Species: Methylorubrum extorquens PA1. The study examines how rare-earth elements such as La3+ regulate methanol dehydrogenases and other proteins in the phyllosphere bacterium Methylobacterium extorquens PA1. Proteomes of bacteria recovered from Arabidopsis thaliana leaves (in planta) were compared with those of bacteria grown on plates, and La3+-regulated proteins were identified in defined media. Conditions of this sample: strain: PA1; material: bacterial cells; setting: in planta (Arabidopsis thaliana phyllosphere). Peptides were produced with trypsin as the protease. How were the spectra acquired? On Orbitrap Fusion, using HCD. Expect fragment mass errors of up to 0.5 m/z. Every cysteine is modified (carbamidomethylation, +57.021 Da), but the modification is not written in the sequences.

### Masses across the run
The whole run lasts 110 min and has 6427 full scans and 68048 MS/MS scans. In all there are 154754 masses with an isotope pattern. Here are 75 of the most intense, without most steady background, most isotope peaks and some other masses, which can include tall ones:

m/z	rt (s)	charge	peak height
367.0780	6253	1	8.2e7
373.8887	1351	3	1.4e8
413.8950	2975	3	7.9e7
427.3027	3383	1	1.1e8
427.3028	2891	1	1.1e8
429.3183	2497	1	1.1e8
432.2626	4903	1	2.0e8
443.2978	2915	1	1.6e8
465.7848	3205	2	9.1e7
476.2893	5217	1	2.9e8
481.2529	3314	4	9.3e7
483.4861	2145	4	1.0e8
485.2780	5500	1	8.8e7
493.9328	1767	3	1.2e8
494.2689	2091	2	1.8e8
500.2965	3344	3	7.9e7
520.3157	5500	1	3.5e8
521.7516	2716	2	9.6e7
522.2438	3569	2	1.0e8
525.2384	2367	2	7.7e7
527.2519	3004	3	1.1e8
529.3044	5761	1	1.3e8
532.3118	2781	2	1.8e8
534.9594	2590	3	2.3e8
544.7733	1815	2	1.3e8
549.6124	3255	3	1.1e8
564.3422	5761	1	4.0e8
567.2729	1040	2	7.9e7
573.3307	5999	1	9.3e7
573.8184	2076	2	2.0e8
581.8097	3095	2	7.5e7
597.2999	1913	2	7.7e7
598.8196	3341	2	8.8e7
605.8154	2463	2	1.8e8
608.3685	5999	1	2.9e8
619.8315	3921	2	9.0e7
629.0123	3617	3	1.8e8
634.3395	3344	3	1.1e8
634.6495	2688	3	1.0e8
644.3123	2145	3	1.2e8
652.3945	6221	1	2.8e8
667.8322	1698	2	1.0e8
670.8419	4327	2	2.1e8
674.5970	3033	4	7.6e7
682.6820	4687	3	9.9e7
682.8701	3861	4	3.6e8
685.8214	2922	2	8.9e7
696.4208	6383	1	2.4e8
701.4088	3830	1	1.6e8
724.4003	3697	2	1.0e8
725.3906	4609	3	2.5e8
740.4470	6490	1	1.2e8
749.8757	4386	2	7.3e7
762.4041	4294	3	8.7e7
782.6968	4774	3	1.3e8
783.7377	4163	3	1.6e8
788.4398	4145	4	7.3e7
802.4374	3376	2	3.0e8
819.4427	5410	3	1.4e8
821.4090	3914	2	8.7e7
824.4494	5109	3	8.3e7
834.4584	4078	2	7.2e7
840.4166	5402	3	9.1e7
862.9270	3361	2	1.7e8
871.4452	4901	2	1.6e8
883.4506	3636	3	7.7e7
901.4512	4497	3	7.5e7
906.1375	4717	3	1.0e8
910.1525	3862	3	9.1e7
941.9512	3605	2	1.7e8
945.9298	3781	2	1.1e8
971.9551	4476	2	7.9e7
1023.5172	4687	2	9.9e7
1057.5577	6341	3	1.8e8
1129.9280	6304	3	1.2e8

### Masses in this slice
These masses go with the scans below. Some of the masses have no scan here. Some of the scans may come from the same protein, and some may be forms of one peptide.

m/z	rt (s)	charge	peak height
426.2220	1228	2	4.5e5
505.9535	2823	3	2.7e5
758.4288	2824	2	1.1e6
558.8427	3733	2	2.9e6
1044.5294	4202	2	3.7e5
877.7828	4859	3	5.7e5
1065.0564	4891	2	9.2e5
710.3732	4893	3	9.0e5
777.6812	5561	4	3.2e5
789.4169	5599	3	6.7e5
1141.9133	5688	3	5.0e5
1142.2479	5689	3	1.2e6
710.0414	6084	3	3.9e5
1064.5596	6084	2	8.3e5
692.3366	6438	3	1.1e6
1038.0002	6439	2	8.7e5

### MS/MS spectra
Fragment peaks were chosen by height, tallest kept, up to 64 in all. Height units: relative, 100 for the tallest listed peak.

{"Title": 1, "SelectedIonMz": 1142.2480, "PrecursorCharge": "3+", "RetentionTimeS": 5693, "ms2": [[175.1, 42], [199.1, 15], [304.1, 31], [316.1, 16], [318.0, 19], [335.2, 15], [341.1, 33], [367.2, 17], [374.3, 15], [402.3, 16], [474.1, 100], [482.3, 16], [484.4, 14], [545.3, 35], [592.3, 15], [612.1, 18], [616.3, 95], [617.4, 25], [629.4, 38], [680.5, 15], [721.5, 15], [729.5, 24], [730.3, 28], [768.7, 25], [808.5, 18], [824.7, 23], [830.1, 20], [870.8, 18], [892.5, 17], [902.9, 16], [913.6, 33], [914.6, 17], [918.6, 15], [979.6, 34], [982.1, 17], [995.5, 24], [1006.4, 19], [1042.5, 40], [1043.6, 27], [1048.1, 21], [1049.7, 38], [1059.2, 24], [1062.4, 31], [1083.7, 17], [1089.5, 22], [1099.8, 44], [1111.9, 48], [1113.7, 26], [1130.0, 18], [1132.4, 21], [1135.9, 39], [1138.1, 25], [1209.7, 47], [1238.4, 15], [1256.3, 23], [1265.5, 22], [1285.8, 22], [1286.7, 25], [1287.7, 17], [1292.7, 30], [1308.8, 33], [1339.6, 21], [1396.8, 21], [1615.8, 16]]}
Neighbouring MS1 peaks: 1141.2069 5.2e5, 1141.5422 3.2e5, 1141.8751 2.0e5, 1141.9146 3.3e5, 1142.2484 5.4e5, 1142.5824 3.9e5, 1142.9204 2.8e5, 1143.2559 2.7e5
Matched peaks:
175.1,y1
304.1,y2
474.1,y4
545.3,y5
616.3,y6
729.5,y7
913.6,y9
1042.5,y10
1113.7,y11
1285.8,y13
1615.8,y16
808.5,y16(2+)
629.4,b6
1209.7,b11
1308.8,b12
1006.4,b19(2+)
1256.3,b24(2+)
482.3,b5-18
1089.5,b21-18(2+)
1135.9,precursor-18(3+)
617.4,y6 iso1
914.6,y9 iso1
1043.6,y10 iso1
Matches:
- VTADLEPDRVLVQTGDVSDQGDAEALIAAAVER picked at isotope +1 (prob. 0.90)
From: SDR family oxidoreductase (KEC54_07635, A0AAX3WIL1, Methylorubrum extorquens)

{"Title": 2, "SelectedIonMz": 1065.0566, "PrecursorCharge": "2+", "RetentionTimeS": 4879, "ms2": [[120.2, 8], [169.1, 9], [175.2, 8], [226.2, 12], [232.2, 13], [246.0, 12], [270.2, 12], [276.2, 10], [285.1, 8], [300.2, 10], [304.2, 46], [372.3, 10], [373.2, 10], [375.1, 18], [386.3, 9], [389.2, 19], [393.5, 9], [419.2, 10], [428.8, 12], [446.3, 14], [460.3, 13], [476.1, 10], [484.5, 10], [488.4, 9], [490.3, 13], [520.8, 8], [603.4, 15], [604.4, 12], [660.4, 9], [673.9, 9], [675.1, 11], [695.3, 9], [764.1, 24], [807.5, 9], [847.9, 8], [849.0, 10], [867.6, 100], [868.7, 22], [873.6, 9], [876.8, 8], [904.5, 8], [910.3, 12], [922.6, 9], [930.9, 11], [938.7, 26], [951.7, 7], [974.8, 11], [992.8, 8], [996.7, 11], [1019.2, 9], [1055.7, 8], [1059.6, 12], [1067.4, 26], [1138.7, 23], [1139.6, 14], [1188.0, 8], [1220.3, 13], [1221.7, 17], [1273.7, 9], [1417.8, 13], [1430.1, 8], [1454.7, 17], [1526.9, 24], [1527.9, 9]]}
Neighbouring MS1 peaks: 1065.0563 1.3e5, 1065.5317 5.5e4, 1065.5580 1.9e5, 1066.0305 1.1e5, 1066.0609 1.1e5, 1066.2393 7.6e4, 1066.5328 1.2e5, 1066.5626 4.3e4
Matched peaks:
175.2,y1
232.2,y2
446.3,y4
867.6,y8
938.7,y9
1138.7,y11
1526.9,y14
764.1,y14(2+)
304.2,b3
488.4,b5
603.4,b6
847.9,y16-18(2+)
276.2,a3
460.3,a5
868.7,y8 iso1
1139.6,y11 iso1
1527.9,y14 iso1
Matches:
- FGVIADPQYAEAPPNLTLGR (prob. 0.99)
From: Metallophosphoesterase (KEC54_14405, A0AAX3W8Q7, Methylorubrum extorquens)

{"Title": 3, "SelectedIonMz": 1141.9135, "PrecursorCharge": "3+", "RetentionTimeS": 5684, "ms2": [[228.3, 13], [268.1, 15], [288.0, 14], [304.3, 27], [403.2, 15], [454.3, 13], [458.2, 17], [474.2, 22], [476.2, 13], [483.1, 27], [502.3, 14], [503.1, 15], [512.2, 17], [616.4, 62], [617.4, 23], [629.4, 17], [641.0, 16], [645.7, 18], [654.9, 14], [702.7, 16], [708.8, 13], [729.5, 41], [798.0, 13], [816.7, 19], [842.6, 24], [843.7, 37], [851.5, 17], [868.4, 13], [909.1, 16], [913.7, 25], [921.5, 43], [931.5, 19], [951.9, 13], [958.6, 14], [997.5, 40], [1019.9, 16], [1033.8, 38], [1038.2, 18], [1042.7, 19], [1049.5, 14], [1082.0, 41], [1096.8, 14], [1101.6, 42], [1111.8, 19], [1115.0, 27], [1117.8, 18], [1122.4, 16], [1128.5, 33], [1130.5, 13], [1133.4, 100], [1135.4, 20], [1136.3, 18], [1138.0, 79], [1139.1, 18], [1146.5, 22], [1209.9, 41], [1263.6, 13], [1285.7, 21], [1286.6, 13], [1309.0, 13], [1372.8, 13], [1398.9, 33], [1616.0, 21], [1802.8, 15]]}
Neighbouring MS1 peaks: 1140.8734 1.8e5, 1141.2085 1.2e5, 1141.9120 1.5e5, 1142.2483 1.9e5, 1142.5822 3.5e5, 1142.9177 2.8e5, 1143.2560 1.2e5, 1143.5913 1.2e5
Matched peaks:
304.3,y2
403.2,y3
474.2,y4
616.4,y6
729.5,y7
842.6,y8
913.7,y9
1042.7,y10
1285.7,y13
1616.0,y16
629.4,b6
997.5,b9
1209.9,b11
1309.0,b12
654.9,b12(2+)
798.0,b15(2+)
1049.5,y21-18(2+)
1096.8,b10 or y11-17
617.4,y6 iso1
1286.6,y13 iso1
Matches:
- VTADLEPDRVLVQTGDVSDQGDAEALIAAAVER (prob. 0.99)
From: SDR family oxidoreductase (KEC54_07635, A0AAX3WIL1, Methylorubrum extorquens)

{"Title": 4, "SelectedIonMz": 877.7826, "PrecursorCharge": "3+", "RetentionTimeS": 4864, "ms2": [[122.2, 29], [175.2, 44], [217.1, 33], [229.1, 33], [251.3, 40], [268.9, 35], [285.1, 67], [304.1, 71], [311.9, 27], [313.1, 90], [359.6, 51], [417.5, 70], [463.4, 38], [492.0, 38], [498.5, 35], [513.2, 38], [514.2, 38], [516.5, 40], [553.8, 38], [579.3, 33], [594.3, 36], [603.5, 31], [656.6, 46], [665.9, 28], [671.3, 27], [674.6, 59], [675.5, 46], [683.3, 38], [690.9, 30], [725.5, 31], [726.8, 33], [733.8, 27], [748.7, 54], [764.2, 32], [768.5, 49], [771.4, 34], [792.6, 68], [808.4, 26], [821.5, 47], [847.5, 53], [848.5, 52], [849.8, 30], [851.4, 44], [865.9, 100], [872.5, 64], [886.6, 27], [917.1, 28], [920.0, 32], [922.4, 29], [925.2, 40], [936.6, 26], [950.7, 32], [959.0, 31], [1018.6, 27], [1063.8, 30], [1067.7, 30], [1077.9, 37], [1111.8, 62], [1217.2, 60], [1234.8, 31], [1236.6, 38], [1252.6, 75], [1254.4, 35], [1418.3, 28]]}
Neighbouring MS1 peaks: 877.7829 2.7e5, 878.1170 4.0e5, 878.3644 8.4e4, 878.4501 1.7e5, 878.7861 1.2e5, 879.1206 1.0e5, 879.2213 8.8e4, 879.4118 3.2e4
Matched peaks:
175.2,y1
304.1,y2
417.5,y3
603.5,y4
674.6,y5
821.5,y6
1252.6,y10
726.8,y12(2+)
313.1,b4
725.5,b8
733.8,b15(2+)
Matches:
- AAGLVNAKPWNGSLSESQFAWLER (prob. 0.98)
From: Metallophosphoesterase (KEC54_14405, A0AAX3W8Q7, Methylorubrum extorquens)

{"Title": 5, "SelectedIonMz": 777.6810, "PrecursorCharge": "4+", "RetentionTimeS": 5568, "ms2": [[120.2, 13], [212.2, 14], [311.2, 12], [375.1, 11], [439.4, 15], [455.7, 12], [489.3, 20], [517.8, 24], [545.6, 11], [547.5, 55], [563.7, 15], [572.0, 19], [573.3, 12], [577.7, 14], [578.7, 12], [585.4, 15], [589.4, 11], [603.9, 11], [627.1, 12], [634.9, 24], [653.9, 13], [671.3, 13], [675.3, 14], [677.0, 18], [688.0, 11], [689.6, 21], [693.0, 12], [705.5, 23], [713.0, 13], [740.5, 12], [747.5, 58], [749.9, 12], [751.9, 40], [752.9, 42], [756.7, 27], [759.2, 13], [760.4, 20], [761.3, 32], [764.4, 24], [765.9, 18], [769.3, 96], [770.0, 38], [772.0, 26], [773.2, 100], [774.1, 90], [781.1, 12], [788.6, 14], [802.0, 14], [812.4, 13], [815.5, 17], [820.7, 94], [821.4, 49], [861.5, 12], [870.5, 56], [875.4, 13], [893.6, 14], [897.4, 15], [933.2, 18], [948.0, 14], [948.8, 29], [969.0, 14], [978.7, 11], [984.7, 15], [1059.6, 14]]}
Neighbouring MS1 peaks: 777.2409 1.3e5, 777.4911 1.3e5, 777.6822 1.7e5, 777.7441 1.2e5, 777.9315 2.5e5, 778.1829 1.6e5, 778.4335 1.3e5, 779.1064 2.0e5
Matched peaks:
489.3,y3
675.3,y5
861.5,y7
693.0,y12(2+)
772.0,y14(2+)
820.7,y15(2+)
547.5,y15(3+)
870.5,y16(2+)
948.0,y18(2+)
589.4,b5
815.5,b7
572.0,b10(2+)
897.4,b8-17
773.2,precursor-18(4+)
Matches:
- FGRLDILVNNAGVVPTGPLLEASVADWRK (prob. 0.99)
From: a variant or close relative of SDR family oxidoreductase (KEC54_07635, A0AAX3WIL1, Methylorubrum extorquens)

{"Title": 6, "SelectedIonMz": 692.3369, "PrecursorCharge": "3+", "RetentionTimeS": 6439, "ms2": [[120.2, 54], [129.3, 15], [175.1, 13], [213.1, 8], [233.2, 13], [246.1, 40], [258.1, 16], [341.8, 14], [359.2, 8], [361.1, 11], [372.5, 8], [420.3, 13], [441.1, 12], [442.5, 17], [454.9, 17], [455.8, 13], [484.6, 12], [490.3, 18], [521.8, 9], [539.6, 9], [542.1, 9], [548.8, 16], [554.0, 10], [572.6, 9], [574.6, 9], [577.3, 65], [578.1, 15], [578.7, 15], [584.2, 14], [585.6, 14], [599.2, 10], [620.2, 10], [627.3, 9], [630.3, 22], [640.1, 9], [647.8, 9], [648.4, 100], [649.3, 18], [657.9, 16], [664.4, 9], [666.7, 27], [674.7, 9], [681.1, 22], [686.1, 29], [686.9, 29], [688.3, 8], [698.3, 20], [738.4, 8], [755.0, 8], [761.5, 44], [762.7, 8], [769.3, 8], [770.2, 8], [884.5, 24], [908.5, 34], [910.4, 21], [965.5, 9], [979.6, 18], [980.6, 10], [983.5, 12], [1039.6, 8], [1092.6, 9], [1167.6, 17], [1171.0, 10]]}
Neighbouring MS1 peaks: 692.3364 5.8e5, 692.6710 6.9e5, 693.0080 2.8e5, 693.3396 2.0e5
Matched peaks:
175.1,y1
246.1,y2
361.1,y3
490.3,y4
577.3,y5
648.4,y6
761.5,y7
908.5,y8
454.9,y8(2+)
979.6,y9
1092.6,y10
129.3,b2
258.1,b3
599.2,b6
698.3,b7
769.3,b8
884.5,b9
983.5,b10
548.8,b11(2+)
1167.6,b12
584.2,b12(2+)
657.9,b13(2+)
630.3,y6-18
120.2,imm(F)
578.1,y5 iso1
649.3,y6 iso1
980.6,y9 iso1
Matches:
- GAEPDEVADVIAFLASEDAR (prob. 0.99)
From: SDR family oxidoreductase (KEC54_07635, A0AAX3WIL1, Methylorubrum extorquens)

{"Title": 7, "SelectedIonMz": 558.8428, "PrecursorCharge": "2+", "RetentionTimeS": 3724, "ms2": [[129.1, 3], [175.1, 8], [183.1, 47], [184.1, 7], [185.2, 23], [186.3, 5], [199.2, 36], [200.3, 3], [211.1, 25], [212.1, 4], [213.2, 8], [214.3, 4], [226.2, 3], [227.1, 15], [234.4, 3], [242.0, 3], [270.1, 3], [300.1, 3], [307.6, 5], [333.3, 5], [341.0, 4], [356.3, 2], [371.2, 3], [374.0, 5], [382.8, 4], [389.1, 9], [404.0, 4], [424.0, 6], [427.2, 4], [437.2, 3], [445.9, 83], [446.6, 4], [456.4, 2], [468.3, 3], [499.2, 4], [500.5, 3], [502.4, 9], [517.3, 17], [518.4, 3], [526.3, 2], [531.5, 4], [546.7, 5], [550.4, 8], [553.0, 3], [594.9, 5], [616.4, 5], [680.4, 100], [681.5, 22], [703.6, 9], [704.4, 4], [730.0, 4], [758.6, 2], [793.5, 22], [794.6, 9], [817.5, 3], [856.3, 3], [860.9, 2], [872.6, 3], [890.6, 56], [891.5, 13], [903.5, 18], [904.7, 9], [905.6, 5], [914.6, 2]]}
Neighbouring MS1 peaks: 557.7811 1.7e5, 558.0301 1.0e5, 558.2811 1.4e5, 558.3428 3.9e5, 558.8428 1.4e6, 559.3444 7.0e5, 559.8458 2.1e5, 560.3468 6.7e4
Matched peaks:
175.1,y1
389.1,y3
517.3,y4
680.4,y5
793.5,y6
890.6,y7
445.9,y7(2+)
502.4,y8(2+)
227.1,b2
199.2,a2
914.6,a8
518.4,y4 iso1
681.5,y5 iso1
794.6,y6 iso1
891.5,y7 iso1
Matches:
- ILPIYQTLR (prob. 0.99)
From: Metallophosphoesterase (KEC54_14405, A0AAX3W8Q7, Methylorubrum extorquens)

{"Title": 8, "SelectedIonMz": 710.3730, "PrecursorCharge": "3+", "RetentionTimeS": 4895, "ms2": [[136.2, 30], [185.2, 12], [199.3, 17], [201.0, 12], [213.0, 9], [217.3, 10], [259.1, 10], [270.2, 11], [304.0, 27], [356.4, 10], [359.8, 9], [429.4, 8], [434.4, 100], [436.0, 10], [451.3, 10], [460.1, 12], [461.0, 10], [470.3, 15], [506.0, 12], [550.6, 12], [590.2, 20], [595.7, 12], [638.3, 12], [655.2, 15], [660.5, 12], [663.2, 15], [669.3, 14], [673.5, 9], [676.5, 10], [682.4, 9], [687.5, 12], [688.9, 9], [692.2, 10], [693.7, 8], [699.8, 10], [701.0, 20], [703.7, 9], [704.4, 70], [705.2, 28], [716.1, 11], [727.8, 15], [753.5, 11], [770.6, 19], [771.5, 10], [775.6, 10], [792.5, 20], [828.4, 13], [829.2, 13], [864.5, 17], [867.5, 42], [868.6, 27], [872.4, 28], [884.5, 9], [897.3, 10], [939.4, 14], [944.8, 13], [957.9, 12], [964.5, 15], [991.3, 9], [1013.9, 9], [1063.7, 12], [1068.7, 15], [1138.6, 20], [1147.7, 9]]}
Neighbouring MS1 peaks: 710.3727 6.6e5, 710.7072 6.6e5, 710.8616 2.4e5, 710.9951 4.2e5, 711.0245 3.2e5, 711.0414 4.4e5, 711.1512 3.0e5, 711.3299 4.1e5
The same neutral mass as scan 2, in a different charge state and at about the same time. Shared peaks include that scan's b3, y8 and y11.
Matched peaks:
673.5,y6
867.5,y8
434.4,y8(2+)
1138.6,y11
304.0,b3
828.4,b8
991.3,b9 or y19(2+)
704.4,precursor-18(3+)
136.2,imm(Y)
868.6,y8 iso1
Matches:
- FGVIADPQYAEAPPNLTLGR (prob. 0.90)
From: Metallophosphoesterase (KEC54_14405, A0AAX3W8Q7, Methylorubrum extorquens)

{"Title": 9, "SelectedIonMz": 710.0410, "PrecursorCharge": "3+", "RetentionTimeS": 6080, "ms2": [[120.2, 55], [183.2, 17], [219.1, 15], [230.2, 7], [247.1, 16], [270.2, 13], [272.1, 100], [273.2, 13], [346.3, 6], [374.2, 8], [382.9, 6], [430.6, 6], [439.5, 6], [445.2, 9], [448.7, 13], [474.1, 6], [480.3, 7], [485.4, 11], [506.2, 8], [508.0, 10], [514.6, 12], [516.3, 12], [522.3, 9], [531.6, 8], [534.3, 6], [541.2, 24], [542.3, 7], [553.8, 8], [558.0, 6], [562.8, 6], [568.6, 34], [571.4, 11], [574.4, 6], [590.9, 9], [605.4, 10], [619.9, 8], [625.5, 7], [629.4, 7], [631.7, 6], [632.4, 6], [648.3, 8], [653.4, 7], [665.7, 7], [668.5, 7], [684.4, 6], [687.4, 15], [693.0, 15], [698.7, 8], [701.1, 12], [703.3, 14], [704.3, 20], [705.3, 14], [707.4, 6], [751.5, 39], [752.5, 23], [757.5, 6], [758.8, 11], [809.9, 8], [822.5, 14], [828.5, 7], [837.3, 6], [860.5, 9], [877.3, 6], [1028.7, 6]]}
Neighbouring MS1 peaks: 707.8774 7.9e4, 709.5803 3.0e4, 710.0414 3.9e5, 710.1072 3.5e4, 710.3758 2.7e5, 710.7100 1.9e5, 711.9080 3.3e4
Matched peaks:
272.1,y2
541.2,y5
751.5,y7
822.5,y8
485.4,y9(2+)
247.1,b2
346.3,b3
574.4,b5
860.5,b8
514.6,b10-18(2+)
571.4,b11-18(2+)
219.1,a2
704.3,precursor-18(3+)
120.2,imm(F)
542.3,y5 iso1
752.5,y7 iso1
Matches:
- FVVLDGNDVSLFAPLPGDPR (prob. 0.99)
From: a variant or close relative of Metallophosphoesterase (KEC54_14405, A0AAX3W8Q7, Methylorubrum extorquens)

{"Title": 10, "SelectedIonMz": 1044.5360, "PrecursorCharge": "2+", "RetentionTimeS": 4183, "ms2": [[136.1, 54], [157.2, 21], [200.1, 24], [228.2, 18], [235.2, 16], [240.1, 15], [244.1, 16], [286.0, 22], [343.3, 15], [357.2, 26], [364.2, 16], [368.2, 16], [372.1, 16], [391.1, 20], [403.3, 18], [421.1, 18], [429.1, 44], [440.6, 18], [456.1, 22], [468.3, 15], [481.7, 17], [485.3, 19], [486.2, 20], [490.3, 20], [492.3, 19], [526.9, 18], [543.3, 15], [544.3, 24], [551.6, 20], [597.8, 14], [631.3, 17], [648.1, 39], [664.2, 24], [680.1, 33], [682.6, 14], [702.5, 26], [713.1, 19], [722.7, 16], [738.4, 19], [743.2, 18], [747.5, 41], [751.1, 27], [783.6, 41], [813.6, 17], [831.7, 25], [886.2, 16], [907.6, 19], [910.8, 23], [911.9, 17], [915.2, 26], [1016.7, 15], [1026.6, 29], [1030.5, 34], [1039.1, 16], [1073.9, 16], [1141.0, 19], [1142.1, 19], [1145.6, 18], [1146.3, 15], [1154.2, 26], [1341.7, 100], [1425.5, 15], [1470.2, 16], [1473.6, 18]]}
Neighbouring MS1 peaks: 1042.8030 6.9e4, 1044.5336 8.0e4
Matched peaks:
244.1,y2
544.3,y5
631.3,y6
702.5,y7
1030.5,y11
1145.6,y12
1341.7,y14
364.2,b3
421.1,b4
747.5,b7
403.3,b4-18
235.2,a2
492.3,a5
Matches:
- YVTGVNLPVDGGLTASN[Deamidated]GQPK (prob. 0.98)
From: SDR family oxidoreductase (KEC54_07635, A0AAX3WIL1, Methylorubrum extorquens)

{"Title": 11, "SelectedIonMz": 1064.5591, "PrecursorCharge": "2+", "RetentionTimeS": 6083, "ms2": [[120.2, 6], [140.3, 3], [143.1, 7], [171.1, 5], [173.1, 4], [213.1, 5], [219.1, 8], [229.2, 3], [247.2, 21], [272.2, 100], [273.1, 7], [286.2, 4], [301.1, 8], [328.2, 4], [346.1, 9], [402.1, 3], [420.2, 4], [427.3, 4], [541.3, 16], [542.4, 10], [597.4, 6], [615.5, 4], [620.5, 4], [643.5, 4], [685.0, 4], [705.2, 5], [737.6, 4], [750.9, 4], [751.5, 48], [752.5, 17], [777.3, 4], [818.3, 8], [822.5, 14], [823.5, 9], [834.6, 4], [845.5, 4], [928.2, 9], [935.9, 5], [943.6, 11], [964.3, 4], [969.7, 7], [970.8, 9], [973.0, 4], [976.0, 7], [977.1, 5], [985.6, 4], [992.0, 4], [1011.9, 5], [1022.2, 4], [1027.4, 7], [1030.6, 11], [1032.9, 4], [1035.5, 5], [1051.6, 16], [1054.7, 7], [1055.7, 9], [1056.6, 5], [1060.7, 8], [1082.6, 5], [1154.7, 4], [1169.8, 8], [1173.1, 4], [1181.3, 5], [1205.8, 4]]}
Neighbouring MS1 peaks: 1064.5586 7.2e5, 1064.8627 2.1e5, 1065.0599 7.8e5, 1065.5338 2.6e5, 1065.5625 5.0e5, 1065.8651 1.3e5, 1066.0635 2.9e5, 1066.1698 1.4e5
Same neutral mass as scan 9, in a different charge state and at about the same time. The peaks in common include scan 9's b2, b3, y2, y5, y7 and y8.
Matched peaks:
272.2,y2
541.3,y5
751.5,y7
822.5,y8
969.7,y9
1082.6,y10
1169.8,y11
247.2,b2
346.1,b3
427.3,y4-17
229.2,b2-18
328.2,b3-18
219.1,a2
1055.7,precursor-18(2+)
752.5,y7 iso1
823.5,y8 iso1
Matches:
- FVVLDGNDVSLFAPLPGDPR (prob. 0.90)
From: a variant or close relative of Metallophosphoesterase (KEC54_14405, A0AAX3W8Q7, Methylorubrum extorquens)

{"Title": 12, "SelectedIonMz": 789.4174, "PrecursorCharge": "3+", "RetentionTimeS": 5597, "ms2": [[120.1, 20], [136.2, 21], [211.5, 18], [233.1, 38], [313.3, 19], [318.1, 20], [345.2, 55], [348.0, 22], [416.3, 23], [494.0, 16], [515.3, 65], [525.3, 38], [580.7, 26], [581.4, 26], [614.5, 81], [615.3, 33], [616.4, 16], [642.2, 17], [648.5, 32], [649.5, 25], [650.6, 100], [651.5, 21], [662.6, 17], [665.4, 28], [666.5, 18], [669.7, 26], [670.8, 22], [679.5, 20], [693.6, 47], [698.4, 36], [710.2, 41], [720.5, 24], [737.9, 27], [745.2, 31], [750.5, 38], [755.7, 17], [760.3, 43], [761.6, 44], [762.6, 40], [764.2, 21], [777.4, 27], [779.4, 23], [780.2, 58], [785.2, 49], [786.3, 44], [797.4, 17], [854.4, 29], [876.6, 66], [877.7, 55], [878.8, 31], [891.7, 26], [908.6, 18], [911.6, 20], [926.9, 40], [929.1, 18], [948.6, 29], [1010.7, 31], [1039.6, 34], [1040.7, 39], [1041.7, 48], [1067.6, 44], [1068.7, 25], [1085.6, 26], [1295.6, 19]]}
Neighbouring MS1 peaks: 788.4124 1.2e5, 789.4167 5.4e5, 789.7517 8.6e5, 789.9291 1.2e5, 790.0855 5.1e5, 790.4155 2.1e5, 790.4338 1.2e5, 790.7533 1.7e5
Matched peaks:
345.2,y3
416.3,y4
515.3,y5
614.5,y6
761.6,y7
876.6,y8
1039.6,y9
650.6,y11(2+)
313.3,b3
580.7,b6
693.6,b7
750.5,b8
1010.7,b10
1067.6,b11
926.9,b17(2+)
120.1,imm(F)
136.2,imm(Y)
615.3,y6 iso1
1068.7,b11 iso1
Matches:
- GRVPGLLGMEGPYYDFVVAGIR (prob. 0.99)
From: Metallophosphoesterase (KEC54_14405, A0AAX3W8Q7, Methylorubrum extorquens)

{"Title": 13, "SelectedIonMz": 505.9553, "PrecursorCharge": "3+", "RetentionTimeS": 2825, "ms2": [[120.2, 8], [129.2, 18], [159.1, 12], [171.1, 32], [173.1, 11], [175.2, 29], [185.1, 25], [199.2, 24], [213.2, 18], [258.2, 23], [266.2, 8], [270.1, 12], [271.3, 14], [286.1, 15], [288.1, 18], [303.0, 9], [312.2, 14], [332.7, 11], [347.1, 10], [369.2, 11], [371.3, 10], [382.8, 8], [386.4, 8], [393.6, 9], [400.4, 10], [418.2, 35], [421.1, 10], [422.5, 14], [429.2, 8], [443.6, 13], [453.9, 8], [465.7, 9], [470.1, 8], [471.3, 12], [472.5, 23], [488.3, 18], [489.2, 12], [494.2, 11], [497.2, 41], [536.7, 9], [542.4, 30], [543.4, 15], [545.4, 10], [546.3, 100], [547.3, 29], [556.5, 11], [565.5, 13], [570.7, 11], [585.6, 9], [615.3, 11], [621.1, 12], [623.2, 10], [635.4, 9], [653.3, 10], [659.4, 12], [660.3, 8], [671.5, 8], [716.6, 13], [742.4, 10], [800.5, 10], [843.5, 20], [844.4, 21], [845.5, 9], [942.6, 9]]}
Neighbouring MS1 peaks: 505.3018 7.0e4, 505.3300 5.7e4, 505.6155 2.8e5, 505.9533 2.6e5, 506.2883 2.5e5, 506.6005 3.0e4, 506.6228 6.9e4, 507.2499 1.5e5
Matched peaks:
175.2,y1
347.1,y3
418.2,y4
546.3,y6
659.4,y7
199.2,b2
312.2,b3
800.5,b9
429.2,b10(2+)
585.6,b14(2+)
671.5,b16(2+)
471.3,y5-18
171.1,a2
547.3,y6 iso1
Matches:
- VVIVTGSGSGIGAATAR (prob. 0.99)
From: SDR family oxidoreductase (KEC54_07635, A0AAX3WIL1, Methylorubrum extorquens)

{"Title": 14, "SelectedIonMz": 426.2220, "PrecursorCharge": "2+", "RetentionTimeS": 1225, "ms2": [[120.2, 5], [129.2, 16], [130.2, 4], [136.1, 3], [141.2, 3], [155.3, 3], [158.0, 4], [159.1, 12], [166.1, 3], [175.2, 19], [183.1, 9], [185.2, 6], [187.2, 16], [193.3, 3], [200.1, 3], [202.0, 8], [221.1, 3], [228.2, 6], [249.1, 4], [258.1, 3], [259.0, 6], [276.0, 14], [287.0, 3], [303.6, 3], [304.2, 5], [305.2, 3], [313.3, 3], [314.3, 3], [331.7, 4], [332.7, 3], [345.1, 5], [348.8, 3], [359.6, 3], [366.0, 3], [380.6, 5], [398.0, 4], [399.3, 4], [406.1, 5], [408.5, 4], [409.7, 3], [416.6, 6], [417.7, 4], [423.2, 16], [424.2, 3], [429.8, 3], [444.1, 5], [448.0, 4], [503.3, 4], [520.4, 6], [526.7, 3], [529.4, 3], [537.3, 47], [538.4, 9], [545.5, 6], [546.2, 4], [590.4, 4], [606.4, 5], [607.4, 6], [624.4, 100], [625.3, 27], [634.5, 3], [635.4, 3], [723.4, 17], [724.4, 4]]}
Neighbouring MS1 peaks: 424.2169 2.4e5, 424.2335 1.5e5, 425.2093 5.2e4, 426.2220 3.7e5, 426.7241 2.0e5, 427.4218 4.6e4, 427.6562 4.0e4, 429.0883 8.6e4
Matched peaks:
175.2,y1
276.0,y2
423.2,y3
537.3,y4
624.4,y5
723.4,y6
129.2,b2
228.2,b3
606.4,y5-18
200.1,a3
120.2,imm(F)
424.2,y3 iso1
538.4,y4 iso1
625.3,y5 iso1
724.4,y6 iso1
Matches:
- GAVSNFTR (prob. 0.99)
From: SDR family oxidoreductase (KEC54_07635, A0AAX3WIL1, Methylorubrum extorquens)

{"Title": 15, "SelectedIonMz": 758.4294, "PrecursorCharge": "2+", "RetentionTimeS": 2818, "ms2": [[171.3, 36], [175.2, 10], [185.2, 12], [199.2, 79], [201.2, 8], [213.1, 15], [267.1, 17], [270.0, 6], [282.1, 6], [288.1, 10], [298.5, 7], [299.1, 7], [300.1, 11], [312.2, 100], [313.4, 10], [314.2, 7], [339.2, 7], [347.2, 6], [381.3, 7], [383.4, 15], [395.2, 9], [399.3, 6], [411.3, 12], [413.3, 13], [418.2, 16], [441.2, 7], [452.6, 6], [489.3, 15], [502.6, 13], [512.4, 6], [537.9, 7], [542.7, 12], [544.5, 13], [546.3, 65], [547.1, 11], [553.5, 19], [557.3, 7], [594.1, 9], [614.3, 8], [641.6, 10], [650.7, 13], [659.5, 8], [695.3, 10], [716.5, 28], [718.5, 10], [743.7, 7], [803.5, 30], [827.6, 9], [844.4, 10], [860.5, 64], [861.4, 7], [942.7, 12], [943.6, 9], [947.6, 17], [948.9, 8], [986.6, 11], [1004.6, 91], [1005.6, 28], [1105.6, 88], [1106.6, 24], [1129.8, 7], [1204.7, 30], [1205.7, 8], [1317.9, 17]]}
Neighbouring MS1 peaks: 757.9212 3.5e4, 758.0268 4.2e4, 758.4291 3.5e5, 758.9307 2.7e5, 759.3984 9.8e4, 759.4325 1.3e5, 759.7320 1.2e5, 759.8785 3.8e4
The same neutral mass as scan 13, in a different charge state and at about the same time. Shared peaks include scan 13's b2, b3, y1, y3, y4 and y6.
Matched peaks:
175.2,y1
347.2,y3
418.2,y4
489.3,y5
546.3,y6
716.5,y8
803.5,y9
860.5,y10
947.6,y11
1004.6,y12
1105.6,y13
553.5,y13(2+)
1204.7,y14
1317.9,y15
199.2,b2
312.2,b3
411.3,b4
512.4,b5
986.6,y12-18
695.3,b8-18
171.3,a2
383.4,a4
547.1,y6 iso1
861.4,y10 iso1
1005.6,y12 iso1
1106.6,y13 iso1
1205.7,y14 iso1
Matches:
- VVIVTGSGSGIGAATAR (prob. 0.99)
From: SDR family oxidoreductase (KEC54_07635, A0AAX3WIL1, Methylorubrum extorquens)

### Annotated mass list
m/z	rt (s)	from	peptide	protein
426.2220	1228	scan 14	GAVSNFTR	SDR family oxidoreductase (A0AAX3WIL1)
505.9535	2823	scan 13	VVIVTGSGSGIGAATAR	SDR family oxidoreductase (A0AAX3WIL1)
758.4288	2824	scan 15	VVIVTGSGSGIGAATAR	SDR family oxidoreductase (A0AAX3WIL1)
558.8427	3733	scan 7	ILPIYQTLR	Metallophosphoesterase (A0AAX3W8Q7)
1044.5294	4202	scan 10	YVTGVNLPVDGGLTASN[Deamidated]GQPK	SDR family oxidoreductase (A0AAX3WIL1)
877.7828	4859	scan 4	AAGLVNAKPWNGSLSESQFAWLER	Metallophosphoesterase (A0AAX3W8Q7)
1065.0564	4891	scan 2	FGVIADPQYAEAPPNLTLGR	Metallophosphoesterase (A0AAX3W8Q7)
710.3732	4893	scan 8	FGVIADPQYAEAPPNLTLGR	Metallophosphoesterase (A0AAX3W8Q7)
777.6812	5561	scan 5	FGRLDILVNNAGVVPTGPLLEASVADWRK	a variant or close relative of SDR family oxidoreductase (A0AAX3WIL1)
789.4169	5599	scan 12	GRVPGLLGMEGPYYDFVVAGIR	Metallophosphoesterase (A0AAX3W8Q7)
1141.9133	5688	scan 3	VTADLEPDRVLVQTGDVSDQGDAEALIAAAVER	SDR family oxidoreductase (A0AAX3WIL1)
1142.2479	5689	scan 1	VTADLEPDRVLVQTGDVSDQGDAEALIAAAVER picked at isotope +1	SDR family oxidoreductase (A0AAX3WIL1)
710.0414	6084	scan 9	FVVLDGNDVSLFAPLPGDPR	a variant or close relative of Metallophosphoesterase (A0AAX3W8Q7)
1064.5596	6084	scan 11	FVVLDGNDVSLFAPLPGDPR	a variant or close relative of Metallophosphoesterase (A0AAX3W8Q7)
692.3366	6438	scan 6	GAEPDEVADVIAFLASEDAR	SDR family oxidoreductase (A0AAX3WIL1)
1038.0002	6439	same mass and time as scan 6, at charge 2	GAEPDEVADVIAFLASEDAR	SDR family oxidoreductase (A0AAX3WIL1)

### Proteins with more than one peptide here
- Scans 1, 3, 5, 6, 10, 13, 14 and 15: 6 peptides of SDR family oxidoreductase (KEC54_07635, A0AAX3WIL1, Methylorubrum extorquens) or of its close relatives.
- Scans 2, 4, 7, 8, 9, 11 and 12: 5 peptides of Metallophosphoesterase (KEC54_14405, A0AAX3W8Q7, Methylorubrum extorquens) or of its close relatives.